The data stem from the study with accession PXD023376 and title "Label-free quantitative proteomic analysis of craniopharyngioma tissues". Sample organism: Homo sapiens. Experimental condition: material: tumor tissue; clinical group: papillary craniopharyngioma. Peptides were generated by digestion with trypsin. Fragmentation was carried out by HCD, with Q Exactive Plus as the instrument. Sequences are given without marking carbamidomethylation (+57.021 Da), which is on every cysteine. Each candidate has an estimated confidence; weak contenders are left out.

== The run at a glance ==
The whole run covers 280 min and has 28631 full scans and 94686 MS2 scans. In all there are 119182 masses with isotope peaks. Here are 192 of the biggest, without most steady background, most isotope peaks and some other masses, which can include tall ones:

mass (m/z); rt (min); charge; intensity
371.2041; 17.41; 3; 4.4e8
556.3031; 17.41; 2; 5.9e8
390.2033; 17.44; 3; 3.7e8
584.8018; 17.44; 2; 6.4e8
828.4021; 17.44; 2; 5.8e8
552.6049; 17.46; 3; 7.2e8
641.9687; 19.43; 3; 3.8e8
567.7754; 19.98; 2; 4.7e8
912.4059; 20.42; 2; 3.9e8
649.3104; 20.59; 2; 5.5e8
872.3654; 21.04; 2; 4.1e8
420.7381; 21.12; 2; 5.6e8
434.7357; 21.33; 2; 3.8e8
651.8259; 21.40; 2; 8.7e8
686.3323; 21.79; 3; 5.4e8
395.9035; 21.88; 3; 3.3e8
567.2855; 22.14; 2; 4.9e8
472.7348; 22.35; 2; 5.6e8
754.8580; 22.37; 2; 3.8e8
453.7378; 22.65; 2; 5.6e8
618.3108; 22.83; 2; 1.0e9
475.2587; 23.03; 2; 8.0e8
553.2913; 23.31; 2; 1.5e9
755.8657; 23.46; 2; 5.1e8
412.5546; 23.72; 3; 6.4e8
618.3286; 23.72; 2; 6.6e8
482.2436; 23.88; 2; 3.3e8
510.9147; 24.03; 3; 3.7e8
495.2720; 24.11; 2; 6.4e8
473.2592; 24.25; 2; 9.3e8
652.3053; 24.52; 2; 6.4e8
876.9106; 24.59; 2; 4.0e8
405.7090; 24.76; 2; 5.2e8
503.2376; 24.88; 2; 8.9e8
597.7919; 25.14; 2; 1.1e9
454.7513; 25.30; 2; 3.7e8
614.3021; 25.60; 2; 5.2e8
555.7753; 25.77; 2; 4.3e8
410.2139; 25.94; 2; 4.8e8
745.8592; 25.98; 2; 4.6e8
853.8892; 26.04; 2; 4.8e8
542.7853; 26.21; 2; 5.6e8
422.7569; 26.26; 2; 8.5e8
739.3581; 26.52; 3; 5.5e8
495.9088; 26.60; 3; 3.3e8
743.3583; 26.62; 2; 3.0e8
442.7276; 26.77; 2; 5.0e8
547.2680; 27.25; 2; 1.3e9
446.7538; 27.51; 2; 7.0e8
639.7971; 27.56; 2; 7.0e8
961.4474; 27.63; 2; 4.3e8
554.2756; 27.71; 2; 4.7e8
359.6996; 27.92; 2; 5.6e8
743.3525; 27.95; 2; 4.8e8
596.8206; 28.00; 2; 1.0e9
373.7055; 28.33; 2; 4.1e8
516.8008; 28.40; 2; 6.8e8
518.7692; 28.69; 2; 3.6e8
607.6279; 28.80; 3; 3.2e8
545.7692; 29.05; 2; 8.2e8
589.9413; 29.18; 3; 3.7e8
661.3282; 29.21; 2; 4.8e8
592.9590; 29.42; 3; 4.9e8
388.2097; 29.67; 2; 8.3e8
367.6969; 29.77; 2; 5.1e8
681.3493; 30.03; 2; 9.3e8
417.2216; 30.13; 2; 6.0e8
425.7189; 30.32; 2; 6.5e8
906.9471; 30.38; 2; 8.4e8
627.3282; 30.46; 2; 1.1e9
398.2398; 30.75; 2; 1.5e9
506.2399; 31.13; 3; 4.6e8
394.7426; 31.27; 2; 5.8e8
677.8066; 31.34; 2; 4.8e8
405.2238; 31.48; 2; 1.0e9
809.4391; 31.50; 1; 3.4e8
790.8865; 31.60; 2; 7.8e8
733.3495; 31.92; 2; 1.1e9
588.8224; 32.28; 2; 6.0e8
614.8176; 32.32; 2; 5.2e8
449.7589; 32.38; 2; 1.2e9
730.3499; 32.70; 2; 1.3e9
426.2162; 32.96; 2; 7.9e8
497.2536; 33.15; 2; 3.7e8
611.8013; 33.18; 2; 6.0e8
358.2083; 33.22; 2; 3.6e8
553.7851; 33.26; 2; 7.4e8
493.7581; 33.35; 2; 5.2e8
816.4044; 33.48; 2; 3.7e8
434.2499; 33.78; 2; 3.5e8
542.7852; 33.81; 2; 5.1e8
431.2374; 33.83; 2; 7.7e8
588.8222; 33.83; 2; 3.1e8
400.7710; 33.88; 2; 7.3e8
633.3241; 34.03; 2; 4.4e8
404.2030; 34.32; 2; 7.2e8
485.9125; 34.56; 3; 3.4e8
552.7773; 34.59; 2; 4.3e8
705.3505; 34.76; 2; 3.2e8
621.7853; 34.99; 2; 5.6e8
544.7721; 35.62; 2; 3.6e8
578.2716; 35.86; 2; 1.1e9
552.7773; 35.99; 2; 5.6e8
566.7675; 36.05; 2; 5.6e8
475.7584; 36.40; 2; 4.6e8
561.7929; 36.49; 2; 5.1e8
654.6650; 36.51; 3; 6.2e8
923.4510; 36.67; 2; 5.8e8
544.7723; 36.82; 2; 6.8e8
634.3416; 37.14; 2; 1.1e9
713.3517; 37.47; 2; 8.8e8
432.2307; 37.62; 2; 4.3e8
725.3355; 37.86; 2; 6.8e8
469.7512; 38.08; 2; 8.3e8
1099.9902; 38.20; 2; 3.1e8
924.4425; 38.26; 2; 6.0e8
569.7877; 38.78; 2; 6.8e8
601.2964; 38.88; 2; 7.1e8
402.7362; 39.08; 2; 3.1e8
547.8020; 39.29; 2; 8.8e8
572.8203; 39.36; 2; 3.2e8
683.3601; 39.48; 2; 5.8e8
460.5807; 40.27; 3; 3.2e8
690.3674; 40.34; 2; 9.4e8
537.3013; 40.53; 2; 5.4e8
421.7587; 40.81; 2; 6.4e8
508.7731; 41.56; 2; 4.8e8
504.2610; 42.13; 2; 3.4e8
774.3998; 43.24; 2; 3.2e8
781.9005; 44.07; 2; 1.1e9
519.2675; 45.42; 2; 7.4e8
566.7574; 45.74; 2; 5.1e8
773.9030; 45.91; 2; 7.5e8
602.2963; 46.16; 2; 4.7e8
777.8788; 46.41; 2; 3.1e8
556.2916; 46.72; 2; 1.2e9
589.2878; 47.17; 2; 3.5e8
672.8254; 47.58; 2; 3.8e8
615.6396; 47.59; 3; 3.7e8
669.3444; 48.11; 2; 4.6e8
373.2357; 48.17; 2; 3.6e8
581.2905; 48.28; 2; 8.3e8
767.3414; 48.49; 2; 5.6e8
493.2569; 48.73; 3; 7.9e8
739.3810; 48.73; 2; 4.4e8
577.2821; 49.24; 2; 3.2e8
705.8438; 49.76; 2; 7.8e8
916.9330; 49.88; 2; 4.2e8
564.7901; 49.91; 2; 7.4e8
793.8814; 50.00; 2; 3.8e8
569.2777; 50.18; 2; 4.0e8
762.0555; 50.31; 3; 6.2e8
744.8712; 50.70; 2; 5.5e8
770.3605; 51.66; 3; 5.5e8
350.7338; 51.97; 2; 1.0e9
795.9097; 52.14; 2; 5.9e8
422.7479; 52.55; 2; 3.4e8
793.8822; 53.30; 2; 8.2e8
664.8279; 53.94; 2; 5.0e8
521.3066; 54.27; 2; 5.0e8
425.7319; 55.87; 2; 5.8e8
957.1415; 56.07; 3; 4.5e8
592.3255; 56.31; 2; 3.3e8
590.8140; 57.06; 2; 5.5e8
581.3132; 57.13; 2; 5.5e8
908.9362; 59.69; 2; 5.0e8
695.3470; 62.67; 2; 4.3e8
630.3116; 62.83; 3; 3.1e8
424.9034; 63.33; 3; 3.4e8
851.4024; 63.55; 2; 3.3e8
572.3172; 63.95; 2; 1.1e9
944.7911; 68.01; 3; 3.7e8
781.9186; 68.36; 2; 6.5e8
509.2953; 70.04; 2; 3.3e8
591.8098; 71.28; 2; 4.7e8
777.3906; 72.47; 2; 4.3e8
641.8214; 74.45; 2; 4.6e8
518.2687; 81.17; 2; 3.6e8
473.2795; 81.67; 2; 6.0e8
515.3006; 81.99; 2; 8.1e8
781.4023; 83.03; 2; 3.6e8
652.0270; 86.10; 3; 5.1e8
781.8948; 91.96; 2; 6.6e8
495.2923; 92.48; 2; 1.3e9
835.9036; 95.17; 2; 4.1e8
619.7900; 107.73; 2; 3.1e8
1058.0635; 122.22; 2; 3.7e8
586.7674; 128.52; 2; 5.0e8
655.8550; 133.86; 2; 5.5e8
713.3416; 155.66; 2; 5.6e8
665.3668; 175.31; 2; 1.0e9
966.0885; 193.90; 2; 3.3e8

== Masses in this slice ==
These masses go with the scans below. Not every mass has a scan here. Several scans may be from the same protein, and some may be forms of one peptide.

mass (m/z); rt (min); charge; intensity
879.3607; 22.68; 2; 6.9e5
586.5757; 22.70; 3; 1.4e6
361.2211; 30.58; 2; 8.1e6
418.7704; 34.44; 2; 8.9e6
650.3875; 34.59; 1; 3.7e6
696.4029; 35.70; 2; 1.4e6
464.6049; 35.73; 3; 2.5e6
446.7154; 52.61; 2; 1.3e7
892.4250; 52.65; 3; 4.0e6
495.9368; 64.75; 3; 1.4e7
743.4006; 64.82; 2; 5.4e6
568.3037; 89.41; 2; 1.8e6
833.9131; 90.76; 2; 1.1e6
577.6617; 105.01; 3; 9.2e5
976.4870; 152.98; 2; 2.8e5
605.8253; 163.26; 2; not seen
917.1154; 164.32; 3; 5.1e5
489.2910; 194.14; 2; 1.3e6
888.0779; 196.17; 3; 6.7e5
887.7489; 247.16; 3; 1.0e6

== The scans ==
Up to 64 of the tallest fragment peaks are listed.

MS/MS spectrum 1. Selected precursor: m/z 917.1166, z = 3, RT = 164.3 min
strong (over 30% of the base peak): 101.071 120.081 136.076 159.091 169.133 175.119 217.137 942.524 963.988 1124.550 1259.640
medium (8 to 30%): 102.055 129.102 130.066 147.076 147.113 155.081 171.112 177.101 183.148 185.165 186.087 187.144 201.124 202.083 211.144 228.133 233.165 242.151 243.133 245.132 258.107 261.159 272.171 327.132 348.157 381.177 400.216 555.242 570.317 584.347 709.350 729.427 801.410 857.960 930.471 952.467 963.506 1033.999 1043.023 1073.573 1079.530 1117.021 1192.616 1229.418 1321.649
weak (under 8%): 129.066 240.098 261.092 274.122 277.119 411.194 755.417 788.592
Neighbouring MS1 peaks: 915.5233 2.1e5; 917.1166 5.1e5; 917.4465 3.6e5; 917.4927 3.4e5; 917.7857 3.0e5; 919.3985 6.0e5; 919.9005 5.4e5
Assigned peaks: y1 (175.12) | y6 (729.43) | y9 (942.52) | y10 (1073.57) | y11 (1259.64) | y15++ (857.96) | y17++ (963.99) | y19++ (1043.02) | y20++ (1124.55) | b2 (245.13) | a2 (217.14) | int PN[+0.9840]N (327.13) | int PN[+0.9840]NID (555.24) | imm. Q (101.07) | imm. E (102.06) | imm. Y (136.08) | imm. W (159.09)
Putative IDs:
1) LMEQYGTPN[+0.9840]NIDIWMGGVSEPLKR [55%]
2) LMEQYGTPNN[+0.9840]IDIWMGGVSEPLKR [30%]
Source protein: Myeloperoxidase (MPO, P05164)

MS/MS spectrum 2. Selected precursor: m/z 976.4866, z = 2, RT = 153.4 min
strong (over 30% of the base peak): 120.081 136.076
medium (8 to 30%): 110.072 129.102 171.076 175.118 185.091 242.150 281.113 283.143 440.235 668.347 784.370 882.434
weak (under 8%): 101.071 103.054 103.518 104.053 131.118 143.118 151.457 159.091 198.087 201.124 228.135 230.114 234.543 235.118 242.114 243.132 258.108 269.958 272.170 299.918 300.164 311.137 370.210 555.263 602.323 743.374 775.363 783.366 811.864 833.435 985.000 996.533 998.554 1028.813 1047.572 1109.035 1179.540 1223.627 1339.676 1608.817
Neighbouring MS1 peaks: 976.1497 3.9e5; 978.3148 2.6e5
Assigned peaks: y1 (175.12) | y3 (440.24) | y4 (555.26) | y5 (668.35) | y6 (783.37) | y7 (882.43) | y10 (1223.63) | b2 (243.13) | imm. Q (101.07) | imm. H (110.07)
Putative IDs:
1) LEEELDDLLVDLDHQR [99%]
Source protein: Myosin-9 (MYH9, P35579) (or a close relative)

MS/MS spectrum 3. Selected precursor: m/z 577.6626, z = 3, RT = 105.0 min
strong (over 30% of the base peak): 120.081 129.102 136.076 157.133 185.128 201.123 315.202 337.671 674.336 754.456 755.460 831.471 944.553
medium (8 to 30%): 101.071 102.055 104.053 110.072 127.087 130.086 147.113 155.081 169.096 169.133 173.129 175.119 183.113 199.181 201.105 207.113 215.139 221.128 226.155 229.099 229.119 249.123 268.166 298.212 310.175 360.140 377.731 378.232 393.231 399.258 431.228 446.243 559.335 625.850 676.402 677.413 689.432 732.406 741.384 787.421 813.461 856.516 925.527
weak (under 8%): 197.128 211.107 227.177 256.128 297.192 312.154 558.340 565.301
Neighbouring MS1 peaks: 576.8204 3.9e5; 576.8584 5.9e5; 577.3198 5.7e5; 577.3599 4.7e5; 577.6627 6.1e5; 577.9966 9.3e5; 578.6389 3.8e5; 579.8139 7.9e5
Assigned peaks: y1 (147.11) | y3 (315.20) | y4 (446.24) | y6 (674.34) | y6++ (337.67) | y7 (787.42) | y12++ (625.85) | b2 (155.08) | b3 (256.13) | b8 (732.41) | b9 (831.47) | b10 (944.55) | y1-H2O (129.10) | y1-NH3 (130.09) | y2-NH3 (201.12) | y3-H2O (297.19) | b9-H2O (813.46) | a2 (127.09) | int PA (169.10) | int IL-CO (199.18) | int PM-CO (201.11) | int PK (226.16) | int IL (227.18) | int PM (229.10) | int PMM (360.14) | imm. M (104.05)
Putative IDs:
1) GPTPKPPGVILPMMPAK [99%]
Source protein: SH3 and PX domain-containing protein 2B (SH3PXD2B, A1X283)

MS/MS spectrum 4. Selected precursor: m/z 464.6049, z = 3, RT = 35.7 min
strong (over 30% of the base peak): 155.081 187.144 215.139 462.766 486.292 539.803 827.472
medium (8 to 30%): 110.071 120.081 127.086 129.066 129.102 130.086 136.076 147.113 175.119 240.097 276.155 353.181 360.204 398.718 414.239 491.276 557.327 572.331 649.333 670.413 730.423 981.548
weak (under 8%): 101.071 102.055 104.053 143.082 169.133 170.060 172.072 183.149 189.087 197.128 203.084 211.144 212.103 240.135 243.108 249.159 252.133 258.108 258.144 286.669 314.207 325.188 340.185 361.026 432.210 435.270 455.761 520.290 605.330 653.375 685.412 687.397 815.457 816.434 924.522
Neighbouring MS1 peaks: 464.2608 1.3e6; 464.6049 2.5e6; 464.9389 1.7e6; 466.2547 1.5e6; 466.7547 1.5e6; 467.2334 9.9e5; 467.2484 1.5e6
Assigned peaks: y1 (147.11) | y7 (730.42) | y8 (827.47) | y8++ (414.24) | y9 (924.52) | y9++ (462.77) | y10 (981.55) | y10++ (491.28) | y11++ (539.80) | y11+++ (360.20) | b2 (215.14) | b3 (314.21) | y1-H2O (129.10) | y1-NH3 (130.09) | b2-H2O (197.13) | a2 (187.14) | int PG-CO (127.09) | int PG (155.08) | int PGP (252.13)
Putative IDs:
1) TLVPGPPGSSRPVK [99%]
Source protein: Peptidyl-prolyl cis-trans isomerase FKBP8 (FKBP8, Q14318)

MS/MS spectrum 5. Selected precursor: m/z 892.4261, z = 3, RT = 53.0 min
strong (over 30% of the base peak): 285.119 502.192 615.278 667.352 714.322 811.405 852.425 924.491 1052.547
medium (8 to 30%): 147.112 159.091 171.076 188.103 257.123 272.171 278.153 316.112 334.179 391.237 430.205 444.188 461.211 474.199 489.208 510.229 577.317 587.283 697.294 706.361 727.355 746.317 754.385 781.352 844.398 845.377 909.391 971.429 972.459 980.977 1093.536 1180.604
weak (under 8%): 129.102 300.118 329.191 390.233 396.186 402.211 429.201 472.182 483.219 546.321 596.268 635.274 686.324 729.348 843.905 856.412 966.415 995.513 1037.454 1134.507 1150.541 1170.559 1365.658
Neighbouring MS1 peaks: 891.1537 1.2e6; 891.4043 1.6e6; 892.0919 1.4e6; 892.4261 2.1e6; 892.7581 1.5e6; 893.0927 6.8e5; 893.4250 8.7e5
Assigned peaks: y1 (147.11) | y2 (278.15) | y3 (391.24) | y4 (577.32) | y5 (706.36) | b7++ (429.20) | y1-H2O (129.10) | y12-H2O++ (754.39) | imm. W (159.09)
Putative IDs:
1) ADFCIIHYAGKVDYKADEWLMK via the M+2 peak [85%]
Source protein: Myosin-9 (MYH9, P35579) (or a close relative)

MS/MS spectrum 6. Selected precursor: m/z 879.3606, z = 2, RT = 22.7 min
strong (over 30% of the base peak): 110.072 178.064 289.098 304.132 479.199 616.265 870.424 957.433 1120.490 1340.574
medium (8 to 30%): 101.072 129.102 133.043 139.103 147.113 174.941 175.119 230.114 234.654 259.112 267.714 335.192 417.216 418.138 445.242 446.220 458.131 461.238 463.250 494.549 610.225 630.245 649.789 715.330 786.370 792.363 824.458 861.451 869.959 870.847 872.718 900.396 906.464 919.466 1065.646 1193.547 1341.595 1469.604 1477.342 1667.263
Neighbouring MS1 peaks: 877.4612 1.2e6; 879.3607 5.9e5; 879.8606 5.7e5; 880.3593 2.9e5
Assigned peaks: y1 (175.12) | y4 (479.20) | y5 (616.27) | y6 (715.33) | y7 (786.37) | y8 (900.40) | y9 (957.43) | y10 (1120.49) | y12 (1340.57) | y13 (1469.60) | b2 (289.10) | b3 (418.14) | b4-NH3 (458.13) | a1 (133.04) | precursor-NH3++ (870.85) | imm. Q (101.07) | imm. H (110.07)
Putative IDs:
1) CQEGYYGNAVHGSCR [99%]
Source protein: Laminin subunit alpha-3 (LAMA3, Q16787)

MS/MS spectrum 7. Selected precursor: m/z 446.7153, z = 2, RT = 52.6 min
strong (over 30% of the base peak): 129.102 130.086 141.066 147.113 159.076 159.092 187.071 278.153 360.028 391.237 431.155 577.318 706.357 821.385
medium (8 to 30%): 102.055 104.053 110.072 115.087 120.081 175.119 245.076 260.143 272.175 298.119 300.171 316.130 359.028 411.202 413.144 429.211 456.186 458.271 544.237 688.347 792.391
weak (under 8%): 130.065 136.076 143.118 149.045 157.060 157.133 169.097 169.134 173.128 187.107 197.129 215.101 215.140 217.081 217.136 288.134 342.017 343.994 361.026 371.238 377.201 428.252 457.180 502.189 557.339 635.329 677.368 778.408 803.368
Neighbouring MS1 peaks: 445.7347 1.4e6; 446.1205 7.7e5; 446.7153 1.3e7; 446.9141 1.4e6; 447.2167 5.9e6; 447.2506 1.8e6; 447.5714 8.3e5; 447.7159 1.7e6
Assigned peaks: y1 (147.11) | y2 (278.15) | y3 (391.24) | y4 (577.32) | y5 (706.36) | y6 (821.39) | b2 (187.07) | b4 (502.19) | y1-H2O (129.10) | y1-NH3 (130.09) | y2-H2O (260.14) | y5-H2O (688.35) | y6-H2O (803.37) | a2 (159.08) | int DE-CO (217.08) | int DE (245.08) | int WL-CO (272.18) | int EW-CO (288.13) | int EW-H2O (298.12) | int WL (300.17) | int EW (316.13) | int EWL-H2O (411.20) | int DEW-H2O (413.14) | int EWL (429.21) | int DEW (431.16) | int DEWL (544.24) | imm. E (102.06) | imm. M (104.05) | imm. W (159.09)
Putative IDs:
1) ADEWLMK [99%]
Source protein: Myosin-9 (MYH9, P35579) (or a close relative)
Apparently also in the isolation window: NVHGINFVSPVR, 3+, precursor 446.91. Ions: y1 (175.12) | y3 (371.24) | y4 (458.27) | y5 (557.34) | b6 (635.33)

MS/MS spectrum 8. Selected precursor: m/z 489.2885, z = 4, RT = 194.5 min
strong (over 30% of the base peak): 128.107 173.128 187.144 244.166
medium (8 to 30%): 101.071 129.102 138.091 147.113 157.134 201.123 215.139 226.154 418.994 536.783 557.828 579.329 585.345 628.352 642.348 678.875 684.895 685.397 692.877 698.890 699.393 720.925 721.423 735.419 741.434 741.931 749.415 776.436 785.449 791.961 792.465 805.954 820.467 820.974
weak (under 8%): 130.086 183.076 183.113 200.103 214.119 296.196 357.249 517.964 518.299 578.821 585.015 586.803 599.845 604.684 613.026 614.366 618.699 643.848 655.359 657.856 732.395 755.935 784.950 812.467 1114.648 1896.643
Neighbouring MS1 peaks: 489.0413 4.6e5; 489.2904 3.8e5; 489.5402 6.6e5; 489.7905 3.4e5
Assigned peaks: y1 (147.11) | y12++ (628.35) | y13++ (684.90) | y14++ (735.42) | y15++ (791.96) | y16++ (820.47) | y17+++ (585.02) | y1-H2O (129.10) | y1-NH3 (130.09) | b2-NH3 (183.11) | b3-NH3 (296.20) | y17+++ M+1 (585.35) | y13++ M+1 (685.40) | y15++ M+1 (792.47) | y16++ M+1 (820.97)
Putative IDs:
1) KALGITLIKGIDEGPEGLK via the M+2 peak [90%]
Source protein: Glycerol-3-phosphate dehydrogenase 1-like protein (GPD1L, Q8N335)

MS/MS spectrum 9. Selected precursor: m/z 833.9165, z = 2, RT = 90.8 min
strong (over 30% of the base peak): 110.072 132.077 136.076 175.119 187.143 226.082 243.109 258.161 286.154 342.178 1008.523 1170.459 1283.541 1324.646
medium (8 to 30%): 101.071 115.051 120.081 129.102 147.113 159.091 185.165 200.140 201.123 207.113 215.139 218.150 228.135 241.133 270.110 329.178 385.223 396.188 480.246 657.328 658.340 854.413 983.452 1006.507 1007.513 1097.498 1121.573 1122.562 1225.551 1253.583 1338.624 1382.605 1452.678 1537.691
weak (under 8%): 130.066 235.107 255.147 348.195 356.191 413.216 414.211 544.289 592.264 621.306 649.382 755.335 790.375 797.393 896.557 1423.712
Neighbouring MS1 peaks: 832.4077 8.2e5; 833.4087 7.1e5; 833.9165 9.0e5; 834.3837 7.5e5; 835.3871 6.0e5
Assigned peaks: y1 (175.12) | y6 (797.39) | y7 (854.41) | y8 (983.45) | y9 (1097.50) | y10 (1225.55) | y11 (1338.62) | y12 (1452.68) | b2 (215.14) | b3 (329.18) | a2 (187.14) | int NLQ (356.19) | imm. Q (101.07) | imm. F (120.08)
Putative IDs:
1) TINLQNEGFTCTIR [99%]
Source protein: Teneurin-4 (TENM4, Q6N022)
Apparently also in the isolation window: WVVIGDENYGEGSSR, 2+, precursor 834.38. Ions: b2 (286.15) | b3 (385.22) | y6 (592.26) | y11 (1170.46) | y12 (1283.54) | y13 (1382.61)

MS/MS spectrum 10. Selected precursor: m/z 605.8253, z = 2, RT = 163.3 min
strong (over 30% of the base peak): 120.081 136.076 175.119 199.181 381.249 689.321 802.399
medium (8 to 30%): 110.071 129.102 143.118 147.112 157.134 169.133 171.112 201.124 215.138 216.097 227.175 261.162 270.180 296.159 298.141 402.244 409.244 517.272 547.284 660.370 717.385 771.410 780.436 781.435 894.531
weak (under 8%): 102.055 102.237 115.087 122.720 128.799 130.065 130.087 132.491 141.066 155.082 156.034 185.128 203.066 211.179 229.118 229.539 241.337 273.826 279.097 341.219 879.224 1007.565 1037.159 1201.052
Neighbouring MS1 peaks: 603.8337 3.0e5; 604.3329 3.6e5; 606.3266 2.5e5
Assigned peaks: y1 (175.12) | y3 (402.24) | y4 (517.27) | y6 (689.32) | y7 (802.40) | b3 (296.16) | b4 (409.24) | a4 (381.25)
Putative IDs:
1) [-17.0265]-QLAIIGDDINR [99%]
Source protein: Bcl-2 homologous antagonist/killer (BAK1, Q16611)

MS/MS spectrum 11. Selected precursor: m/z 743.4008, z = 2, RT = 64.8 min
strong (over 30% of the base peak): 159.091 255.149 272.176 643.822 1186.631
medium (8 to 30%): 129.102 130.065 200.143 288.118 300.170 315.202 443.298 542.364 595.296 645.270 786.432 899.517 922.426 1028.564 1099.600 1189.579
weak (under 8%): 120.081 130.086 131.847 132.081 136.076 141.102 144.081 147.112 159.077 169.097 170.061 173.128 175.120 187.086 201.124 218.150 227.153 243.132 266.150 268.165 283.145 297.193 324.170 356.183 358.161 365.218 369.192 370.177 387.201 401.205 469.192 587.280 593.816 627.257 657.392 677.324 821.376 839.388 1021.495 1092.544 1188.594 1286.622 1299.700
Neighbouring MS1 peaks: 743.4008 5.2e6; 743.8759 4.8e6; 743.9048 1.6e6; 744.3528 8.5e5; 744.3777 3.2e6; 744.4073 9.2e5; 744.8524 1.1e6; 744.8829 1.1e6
Assigned peaks: y1 (147.11) | y2 (218.15) | y3 (315.20) | y4 (443.30) | y5 (542.36) | y6 (657.39) | y7 (786.43) | y8 (899.52) | y9 (1028.56) | y10 (1099.60) | y11 (1186.63) | y11++ (593.82) | y12 (1299.70) | b2 (300.17) | b3 (387.20) | b5 (587.28) | y1-H2O (129.10) | y1-NH3 (130.09) | y2-NH3 (201.12) | y3-H2O (297.19) | b3-H2O (369.19) | a2 (272.18) | int PA-CO (141.10) | int SA (159.08) | int PA (169.10) | int EI (243.13) | int SAE (288.12) | int IED (358.16) | int LSAE (401.21) | imm. W (159.09)
Putative IDs:
1) WLSAEIEDVKPAK [99%]
Source protein: NADH dehydrogenase [ubiquinone] 1 alpha subcomplex subunit 9, mitochondrial (NDUFA9, Q16795)

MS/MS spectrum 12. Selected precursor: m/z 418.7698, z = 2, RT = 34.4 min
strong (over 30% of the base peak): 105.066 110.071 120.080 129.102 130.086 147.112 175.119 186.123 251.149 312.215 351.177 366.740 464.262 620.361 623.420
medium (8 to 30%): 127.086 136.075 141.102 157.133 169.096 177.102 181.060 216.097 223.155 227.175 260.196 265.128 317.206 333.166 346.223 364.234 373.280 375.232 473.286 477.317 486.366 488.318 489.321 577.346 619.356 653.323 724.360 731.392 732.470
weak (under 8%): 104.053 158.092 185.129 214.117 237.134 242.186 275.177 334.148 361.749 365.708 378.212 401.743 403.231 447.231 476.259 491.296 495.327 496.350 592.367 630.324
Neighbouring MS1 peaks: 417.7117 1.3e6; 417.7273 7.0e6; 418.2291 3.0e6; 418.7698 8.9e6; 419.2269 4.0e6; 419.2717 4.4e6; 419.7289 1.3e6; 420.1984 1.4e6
Assigned peaks: y1 (147.11) | y2 (260.20) | y3 (373.28) | y4 (486.37) | y5 (623.42) | y5++ (312.22) | y6++ (361.75) | b2 (214.12) | b3 (351.18) | b4 (464.26) | b5 (577.35) | y1-H2O (129.10) | y1-NH3 (130.09) | y2-H2O (242.19) | b3-H2O (333.17) | b3-NH3 (334.15) | b4-NH3 (447.23) | a2 (186.12) | int HI-CO (223.16) | int IL (227.18) | int VH (237.13) | int HI (251.15) | int HIL (364.23) | int HILL (477.32) | imm. H (110.07)
Putative IDs:
1) NVHILLK [99%]
Source protein: Laminin subunit alpha-3 (LAMA3, Q16787)

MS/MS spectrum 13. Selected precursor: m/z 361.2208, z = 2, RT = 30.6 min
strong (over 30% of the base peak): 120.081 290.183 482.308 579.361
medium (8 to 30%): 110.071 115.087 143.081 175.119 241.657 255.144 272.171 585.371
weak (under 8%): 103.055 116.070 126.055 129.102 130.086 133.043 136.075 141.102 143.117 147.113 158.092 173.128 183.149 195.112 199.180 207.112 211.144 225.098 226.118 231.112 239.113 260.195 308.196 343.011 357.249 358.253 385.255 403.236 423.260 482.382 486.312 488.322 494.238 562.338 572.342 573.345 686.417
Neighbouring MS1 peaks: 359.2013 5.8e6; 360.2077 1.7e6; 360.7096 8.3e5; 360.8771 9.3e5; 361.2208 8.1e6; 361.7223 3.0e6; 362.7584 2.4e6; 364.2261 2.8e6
Assigned peaks: y1 (175.12) | y2 (272.17) | y3 (385.26) | y4 (482.31) | y4++ (241.66) | y5 (579.36) | y5++ (290.18) | b2 (143.08) | y1-NH3 (158.09) | y2-NH3 (255.14) | y5-NH3 (562.34) | a2 (115.09) | int PL-CO (183.15) | int PP (195.11) | int PL (211.14) | int PPL (308.20)
Putative IDs:
1) AAPPLPR [99%]
Source protein: Isoform 2 of NADH dehydrogenase [ubiquinone] flavoprotein 3, mitochondrial (NDUFV3, P56181-2) (or a close relative)

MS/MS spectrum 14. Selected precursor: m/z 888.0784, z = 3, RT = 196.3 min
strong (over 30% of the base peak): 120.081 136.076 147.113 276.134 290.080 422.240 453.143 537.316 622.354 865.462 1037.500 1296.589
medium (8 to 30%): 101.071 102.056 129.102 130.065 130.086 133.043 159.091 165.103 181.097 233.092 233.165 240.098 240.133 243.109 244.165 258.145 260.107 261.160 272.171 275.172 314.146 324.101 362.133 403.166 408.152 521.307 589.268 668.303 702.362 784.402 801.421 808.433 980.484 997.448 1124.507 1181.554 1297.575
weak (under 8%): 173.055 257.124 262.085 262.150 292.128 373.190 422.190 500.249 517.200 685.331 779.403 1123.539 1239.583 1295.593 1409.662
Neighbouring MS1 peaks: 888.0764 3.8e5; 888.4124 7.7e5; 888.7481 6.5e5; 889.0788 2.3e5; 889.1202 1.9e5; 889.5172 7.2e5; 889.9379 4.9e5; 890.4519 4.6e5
Assigned peaks: y1 (147.11) | y2 (275.17) | y3 (422.24) | y4 (521.31) | y4++ (261.16) | y5 (622.35) | y6 (808.43) | y7 (865.46) | y8 (980.48) | y9 (1037.50) | y11 (1181.55) | y12 (1296.59) | y13 (1409.66) | b3 (314.15) | b5 (589.27) | b6 (702.36) | b7 (801.42) | b9 (1124.51) | y1-H2O (129.10) | y1-NH3 (130.09) | y2-NH3 (258.15) | b6-NH3 (685.33) | b7-NH3 (784.40) | int DG (173.06) | int NQ (243.11) | int QQ (257.12) | int CE-CO (262.09) | int QF (276.13) | int CE (290.08) | int YC (324.10) | int CEI (403.17) | int YCE (453.14) | imm. Q (101.07) | imm. E (102.06) | imm. F (120.08) | imm. C(cam) (133.04) | imm. Y (136.08) | imm. W (159.09)
Putative IDs:
1) ANQQFLVYCEIDGSGN[+0.9840]GWTVFQK [99%]
Source protein: Fibrinogen gamma chain (FGG, P02679)

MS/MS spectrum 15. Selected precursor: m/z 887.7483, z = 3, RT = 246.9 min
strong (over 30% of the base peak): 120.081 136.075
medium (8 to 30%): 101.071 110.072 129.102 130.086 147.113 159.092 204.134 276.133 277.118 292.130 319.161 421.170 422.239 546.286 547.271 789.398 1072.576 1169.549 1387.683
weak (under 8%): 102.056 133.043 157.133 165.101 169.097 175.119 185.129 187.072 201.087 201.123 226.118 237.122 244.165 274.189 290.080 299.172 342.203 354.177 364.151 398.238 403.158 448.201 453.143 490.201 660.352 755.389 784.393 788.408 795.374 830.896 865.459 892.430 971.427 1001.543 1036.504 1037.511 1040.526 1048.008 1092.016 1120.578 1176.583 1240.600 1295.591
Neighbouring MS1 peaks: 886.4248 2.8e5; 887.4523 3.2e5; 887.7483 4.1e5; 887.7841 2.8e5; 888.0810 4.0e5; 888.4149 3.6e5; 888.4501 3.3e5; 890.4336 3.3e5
Relative to scan 14, the neutral mass is about 0.99 Da lighter. Shared peaks include that scan's y1, y3 and y7. Shifted by that mass: that scan's y9 to 1036.50, y12 to 1295.59.
Assigned peaks: y1 (147.11) | y3 (422.24) | y7 (865.46) | y9 (1036.50) | y12 (1295.59) | y1-H2O (129.10) | y1-NH3 (130.09) | y17-H2O++ (971.43) | b7-NH3 (784.39) | int YCE (453.14) | imm. Q (101.07) | imm. E (102.06) | imm. F (120.08) | imm. C(cam) (133.04) | imm. Y (136.08) | imm. W (159.09) | y9 M+1 (1037.51)
Putative IDs:
1) ANQQFLVYCEIDGSGNGWTVFQK [60%]
Source protein: Fibrinogen gamma chain (FGG, P02679), if the peptide is right

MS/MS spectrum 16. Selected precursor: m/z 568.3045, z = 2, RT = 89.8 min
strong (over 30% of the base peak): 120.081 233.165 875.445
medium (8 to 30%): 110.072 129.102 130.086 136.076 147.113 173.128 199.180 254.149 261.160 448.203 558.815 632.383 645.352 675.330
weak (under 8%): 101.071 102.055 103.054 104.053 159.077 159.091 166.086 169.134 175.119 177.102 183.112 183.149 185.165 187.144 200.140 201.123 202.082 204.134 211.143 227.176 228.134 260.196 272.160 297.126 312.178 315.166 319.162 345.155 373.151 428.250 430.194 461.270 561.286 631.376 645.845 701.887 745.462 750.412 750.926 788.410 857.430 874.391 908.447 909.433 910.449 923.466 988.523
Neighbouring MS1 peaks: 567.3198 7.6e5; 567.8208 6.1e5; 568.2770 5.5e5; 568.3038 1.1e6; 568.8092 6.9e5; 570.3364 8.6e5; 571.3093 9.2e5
Assigned peaks: y1 (147.11) | y2 (204.13) | y3 (319.16) | y4 (448.20) | y5 (561.29) | y6 (675.33) | y7 (788.41) | y8 (875.45) | y9 (988.52) | b2 (261.16) | b4 (461.27) | y1-H2O (129.10) | y1-NH3 (130.09) | y4-H2O (430.19) | y8-H2O (857.43) | a2 (233.17) | int IS-CO (173.13) | int IS-H2O (183.11) | int LN-CO (200.14) | int IS (201.12) | int LN (228.13) | int SLN (315.17) | int ISLN (428.25) | imm. E (102.06) | imm. F (120.08)
Putative IDs:
1) FISLNIEDGK [99%]
Source protein: Laminin subunit alpha-3 (LAMA3, Q16787)

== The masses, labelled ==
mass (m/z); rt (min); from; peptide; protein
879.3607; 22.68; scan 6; CQEGYYGNAVHGSCR; LAMA3
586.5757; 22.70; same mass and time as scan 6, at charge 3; CQEGYYGNAVHGSCR; LAMA3
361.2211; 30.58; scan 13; AAPPLPR; NDUFV3 (or a close relative)
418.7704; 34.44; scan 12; NVHILLK; LAMA3
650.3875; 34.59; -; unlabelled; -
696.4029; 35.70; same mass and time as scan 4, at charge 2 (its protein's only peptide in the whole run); TLVPGPPGSSRPVK; FKBP8 (rests on one peptide)
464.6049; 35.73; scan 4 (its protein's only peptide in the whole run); TLVPGPPGSSRPVK; FKBP8 (rests on one peptide)
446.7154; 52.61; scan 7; ADEWLMK; MYH9 (or a close relative)
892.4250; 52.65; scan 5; ADFCIIHYAGKVDYKADEWLMK via the M+2 peak; MYH9 (or a close relative)
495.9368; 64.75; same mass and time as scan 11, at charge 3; WLSAEIEDVKPAK; NDUFA9
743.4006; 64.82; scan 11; WLSAEIEDVKPAK; NDUFA9
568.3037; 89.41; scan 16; FISLNIEDGK; LAMA3
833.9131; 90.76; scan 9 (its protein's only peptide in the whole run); TINLQNEGFTCTIR; TENM4 (rests on one peptide)
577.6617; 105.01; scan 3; GPTPKPPGVILPMMPAK; SH3PXD2B
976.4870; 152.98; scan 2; LEEELDDLLVDLDHQR; MYH9 (or a close relative)
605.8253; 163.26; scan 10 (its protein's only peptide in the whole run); [-17.0265]-QLAIIGDDINR; BAK1 (rests on one peptide)
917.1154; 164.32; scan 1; LMEQYGTPN[+0.9840]NIDIWMGGVSEPLKR (site uncertain); MPO
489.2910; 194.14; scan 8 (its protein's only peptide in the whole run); KALGITLIKGIDEGPEGLK via the M+2 peak; GPD1L (rests on one peptide)
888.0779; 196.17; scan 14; ANQQFLVYCEIDGSGN[+0.9840]GWTVFQK; FGG
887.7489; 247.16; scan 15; ANQQFLVYCEIDGSGNGWTVFQK (uncertain); FGG, if the peptide is right

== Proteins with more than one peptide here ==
- Scans 2, 5 and 7: 3 peptides of Myosin-9 (MYH9, P35579). These scans cover residues 566-587 and 1418-1433 of its 1960 residues. Each could also come from a close relative.
- Scans 6, 12 and 16: 3 peptides of Laminin subunit alpha-3 (LAMA3, Q16787). These scans cover residues 1718-1732, 1943-1949 and 2644-2653 of its 3333 residues.